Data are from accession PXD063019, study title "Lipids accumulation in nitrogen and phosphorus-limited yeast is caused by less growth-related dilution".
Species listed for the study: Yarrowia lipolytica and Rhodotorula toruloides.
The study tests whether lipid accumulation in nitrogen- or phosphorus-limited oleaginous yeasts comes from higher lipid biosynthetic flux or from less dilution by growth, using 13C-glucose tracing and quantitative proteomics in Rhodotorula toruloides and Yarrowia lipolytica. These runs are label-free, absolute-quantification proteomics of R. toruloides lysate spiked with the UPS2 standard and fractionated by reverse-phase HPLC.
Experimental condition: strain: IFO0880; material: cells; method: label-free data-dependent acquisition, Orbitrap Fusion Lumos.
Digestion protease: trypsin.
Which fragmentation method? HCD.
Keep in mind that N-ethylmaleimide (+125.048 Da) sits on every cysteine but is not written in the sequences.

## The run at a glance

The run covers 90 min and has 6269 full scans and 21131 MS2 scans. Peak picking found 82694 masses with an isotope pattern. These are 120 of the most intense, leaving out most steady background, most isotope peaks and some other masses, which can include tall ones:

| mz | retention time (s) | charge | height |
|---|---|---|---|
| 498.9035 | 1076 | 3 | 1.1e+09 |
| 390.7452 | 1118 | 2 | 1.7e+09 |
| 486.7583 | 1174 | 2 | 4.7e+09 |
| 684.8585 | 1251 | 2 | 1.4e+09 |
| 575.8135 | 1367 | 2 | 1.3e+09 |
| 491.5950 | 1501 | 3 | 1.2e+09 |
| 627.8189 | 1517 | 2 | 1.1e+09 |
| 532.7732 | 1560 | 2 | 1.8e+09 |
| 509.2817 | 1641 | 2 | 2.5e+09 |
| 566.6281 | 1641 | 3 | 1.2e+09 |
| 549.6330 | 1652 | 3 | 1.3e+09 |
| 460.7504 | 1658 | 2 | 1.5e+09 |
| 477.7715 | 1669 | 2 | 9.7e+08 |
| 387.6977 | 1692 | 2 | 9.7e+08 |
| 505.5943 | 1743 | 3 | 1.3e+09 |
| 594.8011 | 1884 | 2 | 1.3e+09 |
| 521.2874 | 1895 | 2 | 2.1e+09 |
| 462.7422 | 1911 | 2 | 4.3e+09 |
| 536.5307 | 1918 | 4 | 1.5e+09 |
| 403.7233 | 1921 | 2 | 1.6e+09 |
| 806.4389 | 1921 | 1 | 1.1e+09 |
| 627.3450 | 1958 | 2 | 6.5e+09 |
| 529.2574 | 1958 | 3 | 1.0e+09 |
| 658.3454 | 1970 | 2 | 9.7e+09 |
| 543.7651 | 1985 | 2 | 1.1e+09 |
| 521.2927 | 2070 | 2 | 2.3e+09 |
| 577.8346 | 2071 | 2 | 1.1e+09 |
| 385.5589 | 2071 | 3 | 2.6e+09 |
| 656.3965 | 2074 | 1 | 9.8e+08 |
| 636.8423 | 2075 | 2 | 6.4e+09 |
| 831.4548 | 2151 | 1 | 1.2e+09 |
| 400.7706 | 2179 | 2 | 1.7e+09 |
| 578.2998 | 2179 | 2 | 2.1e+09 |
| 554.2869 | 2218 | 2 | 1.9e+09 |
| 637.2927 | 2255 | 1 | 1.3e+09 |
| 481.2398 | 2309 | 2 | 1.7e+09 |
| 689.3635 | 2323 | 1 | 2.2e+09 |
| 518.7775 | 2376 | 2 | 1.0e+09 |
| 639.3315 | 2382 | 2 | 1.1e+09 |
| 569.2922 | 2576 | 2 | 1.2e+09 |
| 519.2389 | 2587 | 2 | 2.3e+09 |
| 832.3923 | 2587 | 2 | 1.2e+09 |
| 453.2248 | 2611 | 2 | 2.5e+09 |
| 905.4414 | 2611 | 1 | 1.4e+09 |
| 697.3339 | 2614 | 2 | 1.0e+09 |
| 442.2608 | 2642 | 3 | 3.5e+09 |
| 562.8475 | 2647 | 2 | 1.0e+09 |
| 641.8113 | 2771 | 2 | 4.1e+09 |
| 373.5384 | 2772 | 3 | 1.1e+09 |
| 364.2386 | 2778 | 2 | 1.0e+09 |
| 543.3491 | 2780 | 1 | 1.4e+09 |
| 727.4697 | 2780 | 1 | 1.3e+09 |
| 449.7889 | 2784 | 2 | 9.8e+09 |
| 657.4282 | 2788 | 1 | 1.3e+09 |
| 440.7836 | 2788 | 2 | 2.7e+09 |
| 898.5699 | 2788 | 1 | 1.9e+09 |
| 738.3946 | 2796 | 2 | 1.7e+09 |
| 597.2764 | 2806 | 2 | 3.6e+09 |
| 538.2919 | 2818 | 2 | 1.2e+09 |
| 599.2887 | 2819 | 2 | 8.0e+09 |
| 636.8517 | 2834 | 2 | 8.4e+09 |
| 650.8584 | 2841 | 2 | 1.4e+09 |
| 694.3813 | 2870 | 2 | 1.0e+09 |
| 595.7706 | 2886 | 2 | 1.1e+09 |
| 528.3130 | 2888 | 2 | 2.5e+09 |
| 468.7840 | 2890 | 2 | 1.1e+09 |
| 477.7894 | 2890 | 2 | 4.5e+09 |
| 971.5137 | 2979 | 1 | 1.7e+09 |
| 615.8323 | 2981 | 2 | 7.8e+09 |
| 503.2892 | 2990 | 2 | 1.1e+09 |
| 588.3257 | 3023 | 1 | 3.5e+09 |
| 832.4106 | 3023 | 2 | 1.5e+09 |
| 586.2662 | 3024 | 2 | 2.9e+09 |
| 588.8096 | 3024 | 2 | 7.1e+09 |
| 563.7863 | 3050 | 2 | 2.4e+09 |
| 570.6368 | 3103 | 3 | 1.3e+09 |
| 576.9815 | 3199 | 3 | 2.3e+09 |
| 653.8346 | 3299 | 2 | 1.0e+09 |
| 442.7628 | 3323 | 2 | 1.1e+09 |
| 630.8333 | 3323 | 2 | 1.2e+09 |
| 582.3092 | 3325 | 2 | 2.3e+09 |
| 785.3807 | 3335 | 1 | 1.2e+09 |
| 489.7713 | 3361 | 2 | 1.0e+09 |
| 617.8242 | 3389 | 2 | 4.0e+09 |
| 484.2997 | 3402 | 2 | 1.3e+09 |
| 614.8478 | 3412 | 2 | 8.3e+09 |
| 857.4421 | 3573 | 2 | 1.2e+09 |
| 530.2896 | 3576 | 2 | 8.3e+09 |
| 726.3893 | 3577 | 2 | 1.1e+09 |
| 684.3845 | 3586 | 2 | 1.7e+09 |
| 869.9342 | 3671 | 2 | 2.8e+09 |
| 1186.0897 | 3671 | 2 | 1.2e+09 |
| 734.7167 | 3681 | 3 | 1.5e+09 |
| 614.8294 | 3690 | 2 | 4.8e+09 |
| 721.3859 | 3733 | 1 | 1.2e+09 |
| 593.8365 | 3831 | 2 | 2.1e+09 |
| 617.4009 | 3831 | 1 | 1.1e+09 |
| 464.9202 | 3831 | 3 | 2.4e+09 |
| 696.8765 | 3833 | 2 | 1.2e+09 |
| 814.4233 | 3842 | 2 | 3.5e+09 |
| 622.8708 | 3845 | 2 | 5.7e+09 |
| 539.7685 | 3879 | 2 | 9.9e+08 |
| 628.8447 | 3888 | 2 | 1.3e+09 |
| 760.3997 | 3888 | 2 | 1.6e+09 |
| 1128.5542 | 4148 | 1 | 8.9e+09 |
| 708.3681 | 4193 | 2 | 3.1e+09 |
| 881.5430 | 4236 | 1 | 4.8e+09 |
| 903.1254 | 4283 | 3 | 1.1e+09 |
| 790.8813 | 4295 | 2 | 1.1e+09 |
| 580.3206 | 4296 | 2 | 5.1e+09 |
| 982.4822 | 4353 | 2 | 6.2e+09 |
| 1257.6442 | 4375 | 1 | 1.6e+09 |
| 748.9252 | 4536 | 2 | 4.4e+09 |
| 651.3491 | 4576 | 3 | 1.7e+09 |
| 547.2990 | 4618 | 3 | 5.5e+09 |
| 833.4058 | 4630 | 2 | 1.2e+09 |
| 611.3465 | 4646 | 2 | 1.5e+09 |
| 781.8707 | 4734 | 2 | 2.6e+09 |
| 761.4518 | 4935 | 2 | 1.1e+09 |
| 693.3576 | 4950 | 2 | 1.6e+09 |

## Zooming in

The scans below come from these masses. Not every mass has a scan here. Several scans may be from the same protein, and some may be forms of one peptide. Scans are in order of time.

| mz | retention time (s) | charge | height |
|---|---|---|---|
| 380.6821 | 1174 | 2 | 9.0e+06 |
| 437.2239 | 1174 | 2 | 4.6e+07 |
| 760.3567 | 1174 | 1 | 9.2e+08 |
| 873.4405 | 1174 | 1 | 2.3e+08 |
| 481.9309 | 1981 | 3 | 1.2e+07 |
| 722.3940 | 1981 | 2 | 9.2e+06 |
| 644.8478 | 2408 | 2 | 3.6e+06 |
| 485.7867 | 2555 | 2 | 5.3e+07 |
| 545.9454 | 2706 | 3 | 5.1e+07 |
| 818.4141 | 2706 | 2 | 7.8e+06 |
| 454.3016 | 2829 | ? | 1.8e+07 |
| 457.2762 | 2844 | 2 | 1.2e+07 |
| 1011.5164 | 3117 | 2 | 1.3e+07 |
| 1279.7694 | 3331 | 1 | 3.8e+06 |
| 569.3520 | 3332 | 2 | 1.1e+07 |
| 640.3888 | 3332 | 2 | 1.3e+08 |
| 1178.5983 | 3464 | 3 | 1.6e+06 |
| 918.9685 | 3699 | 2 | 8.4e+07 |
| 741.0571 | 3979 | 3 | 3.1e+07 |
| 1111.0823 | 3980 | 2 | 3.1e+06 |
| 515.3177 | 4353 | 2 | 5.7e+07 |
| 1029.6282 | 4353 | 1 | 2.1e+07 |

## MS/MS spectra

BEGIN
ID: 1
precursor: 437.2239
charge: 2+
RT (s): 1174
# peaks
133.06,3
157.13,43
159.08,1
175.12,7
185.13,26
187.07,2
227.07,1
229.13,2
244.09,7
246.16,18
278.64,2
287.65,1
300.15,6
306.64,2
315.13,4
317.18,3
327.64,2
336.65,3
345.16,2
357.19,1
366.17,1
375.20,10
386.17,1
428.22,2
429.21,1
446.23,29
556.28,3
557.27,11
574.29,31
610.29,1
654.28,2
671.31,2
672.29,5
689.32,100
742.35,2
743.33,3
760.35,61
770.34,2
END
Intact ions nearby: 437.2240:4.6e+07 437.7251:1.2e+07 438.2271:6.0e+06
Peptide candidates:
1) LADQAEAR: very strong, 99%
Protein: 60S ribosomal protein l19 (Rt10032_c01g0106, A0A511K6X1)
Interpreted peaks:
a2: 157.13
int. AD-CO: 159.08
y1: 175.12
b2: 185.13
int. AD: 187.07
y2-NH3: 229.13
int. DQ: 244.09
y2: 246.16
y5-H2O++: 278.64
y5++: 287.65
b3: 300.15
int. ADQ: 315.13
y6-NH3++: 336.65
y6++: 345.16
y3-H2O: 357.19
y3: 375.20
int. ADQA: 386.17
b4: 428.22
y4-NH3: 429.21
y4: 446.23
y5-H2O: 556.28
y5-NH3: 557.27
y5: 574.29
y6-H2O: 671.31
y6-NH3: 672.29
y6: 689.32
y7-H2O: 742.35
y7-NH3: 743.33
y7: 760.35

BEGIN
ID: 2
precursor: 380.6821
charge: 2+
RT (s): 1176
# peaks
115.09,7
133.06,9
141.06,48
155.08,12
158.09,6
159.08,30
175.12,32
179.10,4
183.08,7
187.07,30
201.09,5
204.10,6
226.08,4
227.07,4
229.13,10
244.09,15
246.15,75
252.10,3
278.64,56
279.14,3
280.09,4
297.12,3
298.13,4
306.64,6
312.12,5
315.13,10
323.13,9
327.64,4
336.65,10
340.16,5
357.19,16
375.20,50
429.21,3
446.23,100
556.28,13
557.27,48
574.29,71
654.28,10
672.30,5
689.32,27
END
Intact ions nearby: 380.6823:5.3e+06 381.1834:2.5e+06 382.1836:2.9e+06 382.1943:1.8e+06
Against scan 1, the neutral mass is about 113.08 Da lighter. The two peak together, so the shorter may have broken off the longer in the ion source. Shared peaks include scan 1's y1, y2, y3, y4, y5 and y6. Moved by the same mass: scan 1's b3 to 187.07 (b2 here), b4 to 315.13 (b3 here).
Peptide candidates:
1) ADQAEAR: very strong, 99%
Protein: 60S ribosomal protein l19 (Rt10032_c01g0106, A0A511K6X1)
Interpreted peaks:
y1-NH3: 158.09
a2: 159.08
y1: 175.12
int. AE-H2O: 183.08
b2: 187.07
int. AE: 201.09
y2-NH3: 229.13
int. DQ: 244.09
y2: 246.15
y5-H2O++: 278.64
y5-NH3++: 279.14
b3-H2O: 297.12
b3: 315.13
y6-NH3++: 336.65
y3-H2O: 357.19
y3: 375.20
y4-NH3: 429.21
y4: 446.23
y5-H2O: 556.28
y5-NH3: 557.27
y5: 574.29
y6-NH3: 672.30
y6: 689.32

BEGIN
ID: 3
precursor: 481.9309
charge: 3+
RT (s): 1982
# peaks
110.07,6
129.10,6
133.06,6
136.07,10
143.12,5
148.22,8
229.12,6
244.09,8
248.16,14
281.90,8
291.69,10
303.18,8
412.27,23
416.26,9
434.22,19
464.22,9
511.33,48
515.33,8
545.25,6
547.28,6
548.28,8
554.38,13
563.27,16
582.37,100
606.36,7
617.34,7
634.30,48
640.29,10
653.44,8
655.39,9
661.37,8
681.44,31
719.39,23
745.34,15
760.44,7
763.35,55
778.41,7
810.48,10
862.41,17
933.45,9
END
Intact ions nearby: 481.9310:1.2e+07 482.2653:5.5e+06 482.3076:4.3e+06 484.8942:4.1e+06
Peptide candidates:
1) RAAIVAVEAEGETK: very strong, 99%
Protein: 60S ribosomal protein l19 (Rt10032_c01g0106, A0A511K6X1)
Interpreted peaks:
y1-H2O: 129.10
int. VE: 229.12
y2: 248.16
b6++: 291.69
b4: 412.27
y4: 434.22
b5: 511.33
y5-H2O: 545.25
a6: 554.38
y5: 563.27
b6: 582.37
y6: 634.30
a7: 653.44
b7: 681.44
y7-H2O: 745.34
y7: 763.35
b8: 810.48
y8: 862.41
y9: 933.45

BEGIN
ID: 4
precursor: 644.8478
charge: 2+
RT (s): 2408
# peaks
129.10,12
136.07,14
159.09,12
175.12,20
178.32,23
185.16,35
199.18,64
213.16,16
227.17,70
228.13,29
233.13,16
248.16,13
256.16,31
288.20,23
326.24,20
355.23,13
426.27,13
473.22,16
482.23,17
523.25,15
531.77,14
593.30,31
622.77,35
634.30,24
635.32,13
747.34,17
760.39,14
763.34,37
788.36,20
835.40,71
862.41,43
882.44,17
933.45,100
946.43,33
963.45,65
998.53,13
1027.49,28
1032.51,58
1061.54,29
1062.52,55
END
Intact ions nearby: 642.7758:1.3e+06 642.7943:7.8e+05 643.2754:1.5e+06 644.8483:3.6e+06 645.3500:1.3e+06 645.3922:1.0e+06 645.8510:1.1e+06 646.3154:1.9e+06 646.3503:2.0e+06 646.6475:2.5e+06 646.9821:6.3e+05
Peptide candidates:
1) AAIVAVEAEGETK at M+1: strong, 90%
Protein: 60S ribosomal protein l19 (Rt10032_c01g0106, A0A511K6X1)
Interpreted peaks:
y1-H2O: 129.10
y2: 248.16
b3: 256.16
b4: 355.23
b5: 426.27
y6: 634.30
y7: 763.34
y8: 862.41
y9: 933.45
y10: 1032.51

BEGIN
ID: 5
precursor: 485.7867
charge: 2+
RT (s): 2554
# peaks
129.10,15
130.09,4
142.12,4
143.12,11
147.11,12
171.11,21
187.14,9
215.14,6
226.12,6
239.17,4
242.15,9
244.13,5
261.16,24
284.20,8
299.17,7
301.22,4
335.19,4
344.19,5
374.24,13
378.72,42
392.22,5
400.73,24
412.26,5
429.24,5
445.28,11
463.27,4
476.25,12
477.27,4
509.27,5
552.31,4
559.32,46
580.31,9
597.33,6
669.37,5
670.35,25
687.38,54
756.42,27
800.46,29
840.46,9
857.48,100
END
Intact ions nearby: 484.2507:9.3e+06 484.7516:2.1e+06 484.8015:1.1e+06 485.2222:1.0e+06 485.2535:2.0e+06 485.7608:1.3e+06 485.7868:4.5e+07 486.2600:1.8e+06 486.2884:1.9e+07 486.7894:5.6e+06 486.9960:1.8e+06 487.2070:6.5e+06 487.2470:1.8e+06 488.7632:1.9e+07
Peptide candidates:
1) LGLQNALNK: very strong, 99%
Protein: BY PROTMAP: gi|472584912|gb|EMS22487.1| vacuolar protein sorting-associated protein VPS5 [Rhodosporidium toruloides NP11] gi|647400952|emb|CDR46828.1| RHTO0S13e02322g1_1 [Rhodosporidium toruloides] (FGENESH: predicted gene_16.153, A0A0K3CVC8)
Interpreted peaks:
y1-H2O: 129.10
y1-NH3: 130.09
a2: 143.12
y1: 147.11
b2: 171.11
int. LQ: 242.15
y2-NH3: 244.13
y2: 261.16
b3: 284.20
int. GLQ: 299.17
y6++: 344.19
y3: 374.24
y7-NH3++: 392.22
y7++: 400.73
b4: 412.26
y8++: 429.24
y4: 445.28
parent-NH3++: 477.27
b5-NH3: 509.27
y5: 559.32
b6-NH3: 580.31
b6: 597.33
y6-NH3: 670.35
y6: 687.38
y7: 800.46
y8-NH3: 840.46
y8: 857.48

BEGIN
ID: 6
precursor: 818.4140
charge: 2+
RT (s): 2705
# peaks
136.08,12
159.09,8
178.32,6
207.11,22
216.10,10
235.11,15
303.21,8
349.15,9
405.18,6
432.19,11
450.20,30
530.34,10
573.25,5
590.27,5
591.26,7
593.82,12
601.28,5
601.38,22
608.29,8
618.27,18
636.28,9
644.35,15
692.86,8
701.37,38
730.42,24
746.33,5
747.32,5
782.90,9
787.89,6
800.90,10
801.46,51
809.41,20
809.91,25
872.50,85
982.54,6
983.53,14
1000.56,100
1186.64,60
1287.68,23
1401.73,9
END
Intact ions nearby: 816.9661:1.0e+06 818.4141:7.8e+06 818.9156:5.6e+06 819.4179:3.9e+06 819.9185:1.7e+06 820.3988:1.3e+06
Peptide candidates:
1) AYNTWQAAEANLRK: very strong, 99%
Protein: BY PROTMAP: gi|472584912|gb|EMS22487.1| vacuolar protein sorting-associated protein VPS5 [Rhodosporidium toruloides NP11] gi|647400952|emb|CDR46828.1| RHTO0S13e02322g1_1 [Rhodosporidium toruloides] (FGENESH: predicted gene_16.153, A0A0K3CVC8)
Interpreted peaks:
Y immonium: 136.08
W immonium: 159.09
a2: 207.11
int. NT: 216.10
b2: 235.11
y2: 303.21
b3: 349.15
b4-H2O: 432.19
b4: 450.20
y4: 530.34
y10++: 593.82
y5: 601.38
a5: 608.29
b5-H2O: 618.27
b5: 636.28
y11++: 644.35
y12-NH3++: 692.86
y12++: 701.37
y6: 730.42
b6-H2O: 746.33
b6-NH3: 747.32
y13++: 782.90
y7: 801.46
parent-H2O++: 809.41
parent-NH3++: 809.91
y8: 872.50
y9-H2O: 982.54
y9-NH3: 983.53
y9: 1000.56
y10: 1186.64
y11: 1287.68
y12: 1401.73

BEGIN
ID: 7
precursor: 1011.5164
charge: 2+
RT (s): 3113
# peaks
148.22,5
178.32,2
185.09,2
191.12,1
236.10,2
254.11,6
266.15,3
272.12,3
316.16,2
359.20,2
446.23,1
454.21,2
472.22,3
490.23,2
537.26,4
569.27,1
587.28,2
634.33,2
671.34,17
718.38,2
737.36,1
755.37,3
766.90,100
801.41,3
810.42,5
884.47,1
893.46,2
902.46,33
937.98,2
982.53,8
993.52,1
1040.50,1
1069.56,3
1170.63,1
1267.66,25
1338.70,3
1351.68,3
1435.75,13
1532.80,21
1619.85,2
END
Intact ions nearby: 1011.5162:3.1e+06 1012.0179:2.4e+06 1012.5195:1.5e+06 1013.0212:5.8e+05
Peptide candidates:
1) FAPSSPPAPTSPTLPQSPSR: very strong, 99%
Protein: BY PROTMAP: gi|472584912|gb|EMS22487.1| vacuolar protein sorting-associated protein VPS5 [Rhodosporidium toruloides NP11] gi|647400952|emb|CDR46828.1| RHTO0S13e02322g1_1 [Rhodosporidium toruloides] (FGENESH: predicted gene_16.153, A0A0K3CVC8)
Interpreted peaks:
int. PS: 185.09
a2: 191.12
int. PSS-H2O: 254.11
int. PPA: 266.15
int. PSS: 272.12
b3: 316.16
y3: 359.20
y4: 446.23
b5-H2O: 472.22
b5: 490.23
int. PSSPPA: 537.26
b6-H2O: 569.27
b6: 587.28
y12++: 634.33
y6: 671.34
y14++: 718.38
b8-H2O: 737.36
b8: 755.37
y15++: 766.90
y16-H2O++: 801.41
y16++: 810.42
y18-H2O++: 893.46
y18++: 902.46
y19++: 937.98
y9: 982.53
b11: 1040.50
y10: 1069.56
y12: 1267.66
y13: 1338.70
b14: 1351.68
y14: 1435.75
y15: 1532.80
y16: 1619.85

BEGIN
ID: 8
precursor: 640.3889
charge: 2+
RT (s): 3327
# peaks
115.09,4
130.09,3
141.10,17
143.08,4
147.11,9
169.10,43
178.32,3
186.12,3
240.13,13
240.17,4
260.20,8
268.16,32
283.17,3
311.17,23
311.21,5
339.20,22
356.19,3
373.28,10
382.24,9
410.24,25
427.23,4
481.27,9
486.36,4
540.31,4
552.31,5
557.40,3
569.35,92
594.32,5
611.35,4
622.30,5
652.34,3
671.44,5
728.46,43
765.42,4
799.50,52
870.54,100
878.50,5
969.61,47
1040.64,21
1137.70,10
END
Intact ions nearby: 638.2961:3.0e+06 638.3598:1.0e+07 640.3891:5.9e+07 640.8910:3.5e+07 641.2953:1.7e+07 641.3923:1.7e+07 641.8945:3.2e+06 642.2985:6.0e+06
Peptide candidates:
1) AAPAVAAGNAIIIK: very strong, 99%
Protein: Aldehyde/histidinol dehydrogenase (FGENESH: predicted gene_15.61, A0A0K3CMN4)
Interpreted peaks:
a2: 115.09
y1-NH3: 130.09
int. AP-CO: 141.10
b2: 143.08
y1: 147.11
int. AP: 169.10
b3: 240.13
y2: 260.20
int. PAV: 268.16
a4: 283.17
b4: 311.17
int. APAV: 339.20
int. GNAI: 356.19
y3: 373.28
a5: 382.24
b5: 410.24
b6: 481.27
y4: 486.36
b7: 552.31
y5: 557.40
y12++: 569.35
y6: 671.44
y7: 728.46
y8: 799.50
y9: 870.54
y10: 969.61
y11: 1040.64
y12: 1137.70

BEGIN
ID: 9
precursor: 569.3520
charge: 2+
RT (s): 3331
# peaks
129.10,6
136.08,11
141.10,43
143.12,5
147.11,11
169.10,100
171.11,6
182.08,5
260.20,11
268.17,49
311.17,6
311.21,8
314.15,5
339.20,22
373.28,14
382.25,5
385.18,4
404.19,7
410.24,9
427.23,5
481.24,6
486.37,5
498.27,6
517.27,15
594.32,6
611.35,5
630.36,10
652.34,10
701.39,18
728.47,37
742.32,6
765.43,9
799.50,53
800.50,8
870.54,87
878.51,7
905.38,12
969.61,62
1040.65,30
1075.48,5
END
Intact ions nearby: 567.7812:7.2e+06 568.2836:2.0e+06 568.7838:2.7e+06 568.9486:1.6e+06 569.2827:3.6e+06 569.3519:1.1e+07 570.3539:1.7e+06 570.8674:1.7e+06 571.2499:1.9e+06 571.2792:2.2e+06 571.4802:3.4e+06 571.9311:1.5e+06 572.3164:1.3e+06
Against scan 8, this peptide measures about 142.07 Da lighter. The two peak together, so the shorter may have broken off the longer in the ion source. Shared peaks include scan 8's y2, y3, y4, y7, y8, y9, y10 and y11. Shifted by that mass: that scan's b4 to 169.10 (b2 here), b5 to 268.17 (b3 here), b6 to 339.20 (b4 here), b7 to 410.24 (b5 here).
Peptide candidates:
1) PAVAAGNAIIIK: very strong, 99%
Protein: Aldehyde/histidinol dehydrogenase (FGENESH: predicted gene_15.61, A0A0K3CMN4)
Interpreted peaks:
y1-H2O: 129.10
a2: 141.10
int. AV-CO: 143.12
y1: 147.11
b2: 169.10
int. AV: 171.11
y2: 260.20
b3: 268.17
a4: 311.21
int. AAGN: 314.15
b4: 339.20
y3: 373.28
a5: 382.25
b5: 410.24
y4: 486.37
b8: 652.34
y7: 728.47
b9: 765.43
y8: 799.50
y9: 870.54
b10: 878.51
y10: 969.61
y11: 1040.65

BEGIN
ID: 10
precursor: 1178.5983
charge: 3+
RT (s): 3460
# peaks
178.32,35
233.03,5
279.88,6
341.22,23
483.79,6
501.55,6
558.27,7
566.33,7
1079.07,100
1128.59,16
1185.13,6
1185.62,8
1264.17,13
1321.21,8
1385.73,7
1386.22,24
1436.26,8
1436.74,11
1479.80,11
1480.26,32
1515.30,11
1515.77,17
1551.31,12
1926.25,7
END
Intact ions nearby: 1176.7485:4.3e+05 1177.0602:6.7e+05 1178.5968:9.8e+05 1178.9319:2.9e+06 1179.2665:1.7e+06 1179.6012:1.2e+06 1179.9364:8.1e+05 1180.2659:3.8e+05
Peptide candidates:
1) FGASAAASTENGTLVPAGETGTLRPPPSSATAPQPPK: strong, 90%
Protein: BY PROTMAP: gi|647395577|emb|CDR37101.1| RHTO0S02e10792g1_1 [Rhodosporidium toruloides] (FGENESH: predicted gene_1.112, A0A0K3CAT2)
Interpreted peaks:
y3: 341.22
b7-H2O: 558.27
y5: 566.33
y22++: 1079.07
y23++: 1128.59
y24++: 1185.13
y26++: 1264.17
y27++: 1321.21
y28++: 1385.73
y29++: 1436.26
y31++: 1515.30

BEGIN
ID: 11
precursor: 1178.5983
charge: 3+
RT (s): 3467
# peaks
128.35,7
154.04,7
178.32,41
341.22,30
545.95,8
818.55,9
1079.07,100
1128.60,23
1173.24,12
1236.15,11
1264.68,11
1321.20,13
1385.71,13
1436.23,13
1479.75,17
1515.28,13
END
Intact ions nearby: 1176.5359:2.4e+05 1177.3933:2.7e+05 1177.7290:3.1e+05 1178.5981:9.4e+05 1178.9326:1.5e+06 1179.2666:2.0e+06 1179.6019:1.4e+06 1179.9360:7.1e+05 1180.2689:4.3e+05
Same precursor as scan 10 and at about the same time. The peaks in common include scan 10's y3, y22++, y23++, y27++, y28++, y29++ and y31++.
Peptide candidates:
1) FGASAAASTENGTLVPAGETGTLRPPPSSATAPQPPK: weak, 60%
Protein: BY PROTMAP: gi|647395577|emb|CDR37101.1| RHTO0S02e10792g1_1 [Rhodosporidium toruloides] (FGENESH: predicted gene_1.112, A0A0K3CAT2), if the peptide is right
Interpreted peaks:
y3: 341.22
y22++: 1079.07
y23++: 1128.60
y27++: 1321.20
y28++: 1385.71
y29++: 1436.23
y30++: 1479.75
y31++: 1515.28

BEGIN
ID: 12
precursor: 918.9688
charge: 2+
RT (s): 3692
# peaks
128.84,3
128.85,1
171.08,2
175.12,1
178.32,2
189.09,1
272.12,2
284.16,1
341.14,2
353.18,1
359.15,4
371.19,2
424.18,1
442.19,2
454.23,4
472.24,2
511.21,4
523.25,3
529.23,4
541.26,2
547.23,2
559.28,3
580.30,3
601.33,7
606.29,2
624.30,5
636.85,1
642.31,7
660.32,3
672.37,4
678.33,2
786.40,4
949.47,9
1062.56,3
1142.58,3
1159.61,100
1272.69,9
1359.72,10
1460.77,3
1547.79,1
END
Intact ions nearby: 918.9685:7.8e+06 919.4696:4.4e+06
Peptide candidates:
1) TSTSTSLPIYNAPLSER: very strong, 99%
Protein: BY PROTMAP: gi|472585733|gb|EMS23284.1| ribosomal protein L1 superfamily protein [Rhodosporidium toruloides NP11] gi|647400578|emb|CDR46175.1| RHTO0S12e01244g1_1 [Rhodosporidium toruloides] (FGENESH: predicted gene_14.206, A0A0K3CQR5)
Interpreted peaks:
b2-H2O: 171.08
y1: 175.12
b2: 189.09
b3-H2O: 272.12
b4-H2O: 359.15
b6-H2O: 547.23
int. PIYNA: 559.28
y10++: 580.30
y5: 601.33
y11++: 636.85
b7-H2O: 660.32
y6: 672.37
b7: 678.33
y7: 786.40
y8: 949.47
y9: 1062.56
y10-NH3: 1142.58
y10: 1159.61
y11: 1272.69
y12: 1359.72
y13: 1460.77
y14: 1547.79

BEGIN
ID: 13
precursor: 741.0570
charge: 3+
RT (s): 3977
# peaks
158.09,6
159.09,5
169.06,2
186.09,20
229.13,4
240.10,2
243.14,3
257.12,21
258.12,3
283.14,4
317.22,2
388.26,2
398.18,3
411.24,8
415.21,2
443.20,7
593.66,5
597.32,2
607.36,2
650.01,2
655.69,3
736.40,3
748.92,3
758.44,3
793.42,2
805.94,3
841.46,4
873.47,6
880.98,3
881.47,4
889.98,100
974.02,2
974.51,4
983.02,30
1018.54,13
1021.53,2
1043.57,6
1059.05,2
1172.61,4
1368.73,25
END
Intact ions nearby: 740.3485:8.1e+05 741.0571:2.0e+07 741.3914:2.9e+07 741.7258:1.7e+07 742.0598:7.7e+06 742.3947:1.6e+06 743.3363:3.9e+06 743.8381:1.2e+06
Peptide candidates:
1) NAAWPANKPVEGIDEQLAGLK: very strong, 99%
Protein: BY PROTMAP: gi|472584912|gb|EMS22487.1| vacuolar protein sorting-associated protein VPS5 [Rhodosporidium toruloides NP11] gi|647400952|emb|CDR46828.1| RHTO0S13e02322g1_1 [Rhodosporidium toruloides] (FGENESH: predicted gene_16.153, A0A0K3CVC8)
Interpreted peaks:
a2: 158.09
W immonium: 159.09
b2-NH3: 169.06
b2: 186.09
a3: 229.13
b3-NH3: 240.10
int. NK: 243.14
b3: 257.12
int. AW: 258.12
int. PAN: 283.14
y3: 317.22
y4: 388.26
int. PANK: 411.24
a4: 415.21
b4: 443.20
int. PANKPV: 607.36
y18+++: 655.69
y14++: 748.92
y7: 758.44
y15++: 805.94
y16++: 841.46
y8: 873.47
y17-H2O++: 880.98
y17-NH3++: 881.47
y17++: 889.98
y18-H2O++: 974.02
y18-NH3++: 974.51
y18++: 983.02
y19++: 1018.54
y10: 1043.57
y11: 1172.61
y13: 1368.73

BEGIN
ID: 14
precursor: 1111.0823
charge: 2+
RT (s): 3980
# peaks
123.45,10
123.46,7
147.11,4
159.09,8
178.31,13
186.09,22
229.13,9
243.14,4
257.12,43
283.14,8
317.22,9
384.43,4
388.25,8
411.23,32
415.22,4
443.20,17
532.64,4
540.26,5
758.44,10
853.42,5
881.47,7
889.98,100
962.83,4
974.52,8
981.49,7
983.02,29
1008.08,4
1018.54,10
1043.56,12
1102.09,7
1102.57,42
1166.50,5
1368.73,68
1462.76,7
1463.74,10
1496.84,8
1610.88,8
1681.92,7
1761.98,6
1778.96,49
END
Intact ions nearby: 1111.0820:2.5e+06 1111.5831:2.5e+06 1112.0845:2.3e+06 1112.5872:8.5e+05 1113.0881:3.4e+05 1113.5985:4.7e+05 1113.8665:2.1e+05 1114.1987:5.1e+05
The same neutral mass as scan 13, at another charge and at about the same time. The peaks in common include scan 13's y3, y4, y7, y10, y13, y17++, y18++ and y19++.
Peptide candidates:
1) NAAWPANKPVEGIDEQLAGLK: very strong, 99%
Protein: BY PROTMAP: gi|472584912|gb|EMS22487.1| vacuolar protein sorting-associated protein VPS5 [Rhodosporidium toruloides NP11] gi|647400952|emb|CDR46828.1| RHTO0S13e02322g1_1 [Rhodosporidium toruloides] (FGENESH: predicted gene_16.153, A0A0K3CVC8)
Interpreted peaks:
y1: 147.11
W immonium: 159.09
b2: 186.09
a3: 229.13
int. NK: 243.14
b3: 257.12
int. PAN: 283.14
y3: 317.22
y4: 388.25
int. PANK: 411.23
b4: 443.20
b5: 540.26
y7: 758.44
b8: 853.42
y17-NH3++: 881.47
y17++: 889.98
y18-NH3++: 974.52
b19++: 981.49
y18++: 983.02
y19++: 1018.54
y10: 1043.56
parent-H2O++: 1102.09
parent-NH3++: 1102.57
y13: 1368.73
b14: 1463.74
y14: 1496.84
y15: 1610.88
y16: 1681.92
y17: 1778.96

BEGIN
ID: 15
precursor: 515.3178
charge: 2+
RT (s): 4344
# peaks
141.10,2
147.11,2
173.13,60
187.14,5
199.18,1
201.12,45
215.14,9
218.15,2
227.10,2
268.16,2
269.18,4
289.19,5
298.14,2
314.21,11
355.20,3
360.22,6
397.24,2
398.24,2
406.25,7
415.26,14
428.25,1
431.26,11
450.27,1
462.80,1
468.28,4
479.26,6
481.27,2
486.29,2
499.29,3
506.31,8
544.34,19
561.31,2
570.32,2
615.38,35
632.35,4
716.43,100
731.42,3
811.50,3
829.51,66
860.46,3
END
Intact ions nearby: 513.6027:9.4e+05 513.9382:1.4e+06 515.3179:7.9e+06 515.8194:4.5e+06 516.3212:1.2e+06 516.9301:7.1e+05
Peptide candidates:
1) SLITALAAAAK: very strong, 99%
Protein: BY PROTMAP: gi|472584912|gb|EMS22487.1| vacuolar protein sorting-associated protein VPS5 [Rhodosporidium toruloides NP11] gi|647400952|emb|CDR46828.1| RHTO0S13e02322g1_1 [Rhodosporidium toruloides] (FGENESH: predicted gene_16.153, A0A0K3CVC8)
Interpreted peaks:
y1: 147.11
a2: 173.13
int. IT-CO: 187.14
b2: 201.12
int. IT: 215.14
y2: 218.15
y3: 289.19
b3: 314.21
y4: 360.22
b4-H2O: 397.24
y9-H2O++: 406.25
b4: 415.26
y5: 431.26
y10-H2O++: 462.80
b5-H2O: 468.28
b5: 486.29
parent-H2O++: 506.31
y6: 544.34
y7: 615.38
y8: 716.43
y9-H2O: 811.50
y9: 829.51

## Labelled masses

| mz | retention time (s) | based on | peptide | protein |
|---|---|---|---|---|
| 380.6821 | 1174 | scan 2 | ADQAEAR | 60S ribosomal protein l19 (A0A511K6X1) |
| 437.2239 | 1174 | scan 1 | LADQAEAR | 60S ribosomal protein l19 (A0A511K6X1) |
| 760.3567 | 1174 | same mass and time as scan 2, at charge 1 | ADQAEAR | 60S ribosomal protein l19 (A0A511K6X1) |
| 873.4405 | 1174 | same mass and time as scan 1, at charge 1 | LADQAEAR | 60S ribosomal protein l19 (A0A511K6X1) |
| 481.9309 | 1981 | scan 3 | RAAIVAVEAEGETK | 60S ribosomal protein l19 (A0A511K6X1) |
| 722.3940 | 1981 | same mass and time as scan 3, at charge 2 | RAAIVAVEAEGETK | 60S ribosomal protein l19 (A0A511K6X1) |
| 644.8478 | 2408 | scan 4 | AAIVAVEAEGETK at M+1 | 60S ribosomal protein l19 (A0A511K6X1) |
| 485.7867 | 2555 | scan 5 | LGLQNALNK | BY PROTMAP: gi|472584912|gb|EMS22487.1| vacuolar protein sorting-associated protein VPS5 [Rhodosporidium toruloides NP11] gi|647400952|emb|CDR46828.1| RHTO0S13e02322g1_1 [Rhodosporidium toruloides] (A0A0K3CVC8) |
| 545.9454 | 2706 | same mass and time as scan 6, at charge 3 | AYNTWQAAEANLRK | BY PROTMAP: gi|472584912|gb|EMS22487.1| vacuolar protein sorting-associated protein VPS5 [Rhodosporidium toruloides NP11] gi|647400952|emb|CDR46828.1| RHTO0S13e02322g1_1 [Rhodosporidium toruloides] (A0A0K3CVC8) |
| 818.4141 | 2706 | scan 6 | AYNTWQAAEANLRK | BY PROTMAP: gi|472584912|gb|EMS22487.1| vacuolar protein sorting-associated protein VPS5 [Rhodosporidium toruloides NP11] gi|647400952|emb|CDR46828.1| RHTO0S13e02322g1_1 [Rhodosporidium toruloides] (A0A0K3CVC8) |
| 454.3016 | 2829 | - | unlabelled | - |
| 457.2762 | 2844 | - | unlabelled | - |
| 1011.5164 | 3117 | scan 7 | FAPSSPPAPTSPTLPQSPSR | BY PROTMAP: gi|472584912|gb|EMS22487.1| vacuolar protein sorting-associated protein VPS5 [Rhodosporidium toruloides NP11] gi|647400952|emb|CDR46828.1| RHTO0S13e02322g1_1 [Rhodosporidium toruloides] (A0A0K3CVC8) |
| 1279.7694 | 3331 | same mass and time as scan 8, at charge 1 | AAPAVAAGNAIIIK | Aldehyde/histidinol dehydrogenase (A0A0K3CMN4) |
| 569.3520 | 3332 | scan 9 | PAVAAGNAIIIK | Aldehyde/histidinol dehydrogenase (A0A0K3CMN4) |
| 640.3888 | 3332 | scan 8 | AAPAVAAGNAIIIK | Aldehyde/histidinol dehydrogenase (A0A0K3CMN4) |
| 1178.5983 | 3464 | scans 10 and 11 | FGASAAASTENGTLVPAGETGTLRPPPSSATAPQPPK | BY PROTMAP: gi|647395577|emb|CDR37101.1| RHTO0S02e10792g1_1 [Rhodosporidium toruloides] (A0A0K3CAT2) |
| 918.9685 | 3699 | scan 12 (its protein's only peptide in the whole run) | TSTSTSLPIYNAPLSER | BY PROTMAP: gi|472585733|gb|EMS23284.1| ribosomal protein L1 superfamily protein [Rhodosporidium toruloides NP11] gi|647400578|emb|CDR46175.1| RHTO0S12e01244g1_1 [Rhodosporidium toruloides] (A0A0K3CQR5) (rests on one peptide) |
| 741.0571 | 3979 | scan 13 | NAAWPANKPVEGIDEQLAGLK | BY PROTMAP: gi|472584912|gb|EMS22487.1| vacuolar protein sorting-associated protein VPS5 [Rhodosporidium toruloides NP11] gi|647400952|emb|CDR46828.1| RHTO0S13e02322g1_1 [Rhodosporidium toruloides] (A0A0K3CVC8) |
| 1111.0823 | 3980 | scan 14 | NAAWPANKPVEGIDEQLAGLK | BY PROTMAP: gi|472584912|gb|EMS22487.1| vacuolar protein sorting-associated protein VPS5 [Rhodosporidium toruloides NP11] gi|647400952|emb|CDR46828.1| RHTO0S13e02322g1_1 [Rhodosporidium toruloides] (A0A0K3CVC8) |
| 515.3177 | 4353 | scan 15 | SLITALAAAAK | BY PROTMAP: gi|472584912|gb|EMS22487.1| vacuolar protein sorting-associated protein VPS5 [Rhodosporidium toruloides NP11] gi|647400952|emb|CDR46828.1| RHTO0S13e02322g1_1 [Rhodosporidium toruloides] (A0A0K3CVC8) |
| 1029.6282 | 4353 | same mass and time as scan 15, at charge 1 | SLITALAAAAK | BY PROTMAP: gi|472584912|gb|EMS22487.1| vacuolar protein sorting-associated protein VPS5 [Rhodosporidium toruloides NP11] gi|647400952|emb|CDR46828.1| RHTO0S13e02322g1_1 [Rhodosporidium toruloides] (A0A0K3CVC8) |

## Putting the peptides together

- Scans 1, 2, 3 and 4: 4 peptides of 60S ribosomal protein l19 (Rt10032_c01g0106, A0A511K6X1). These scans cover residues 162-169 and 188-201 of its 202 residues.
- Scans 5, 6, 7, 13, 14 and 15: 5 peptides of BY PROTMAP: gi|472584912|gb|EMS22487.1| vacuolar protein sorting-associated protein VPS5 [Rhodosporidium toruloides NP11] gi|647400952|emb|CDR46828.1| RHTO0S13e02322g1_1 [Rhodosporidium toruloides] (FGENESH: predicted gene_16.153, A0A0K3CVC8). These scans cover residues 174-193, 359-379, 625-633, 709-719 and 802-815 of its 941 residues.
- Scans 8 and 9: 2 peptides of Aldehyde/histidinol dehydrogenase (FGENESH: predicted gene_15.61, A0A0K3CMN4). These scans cover residues 162-175 of its 481 residues.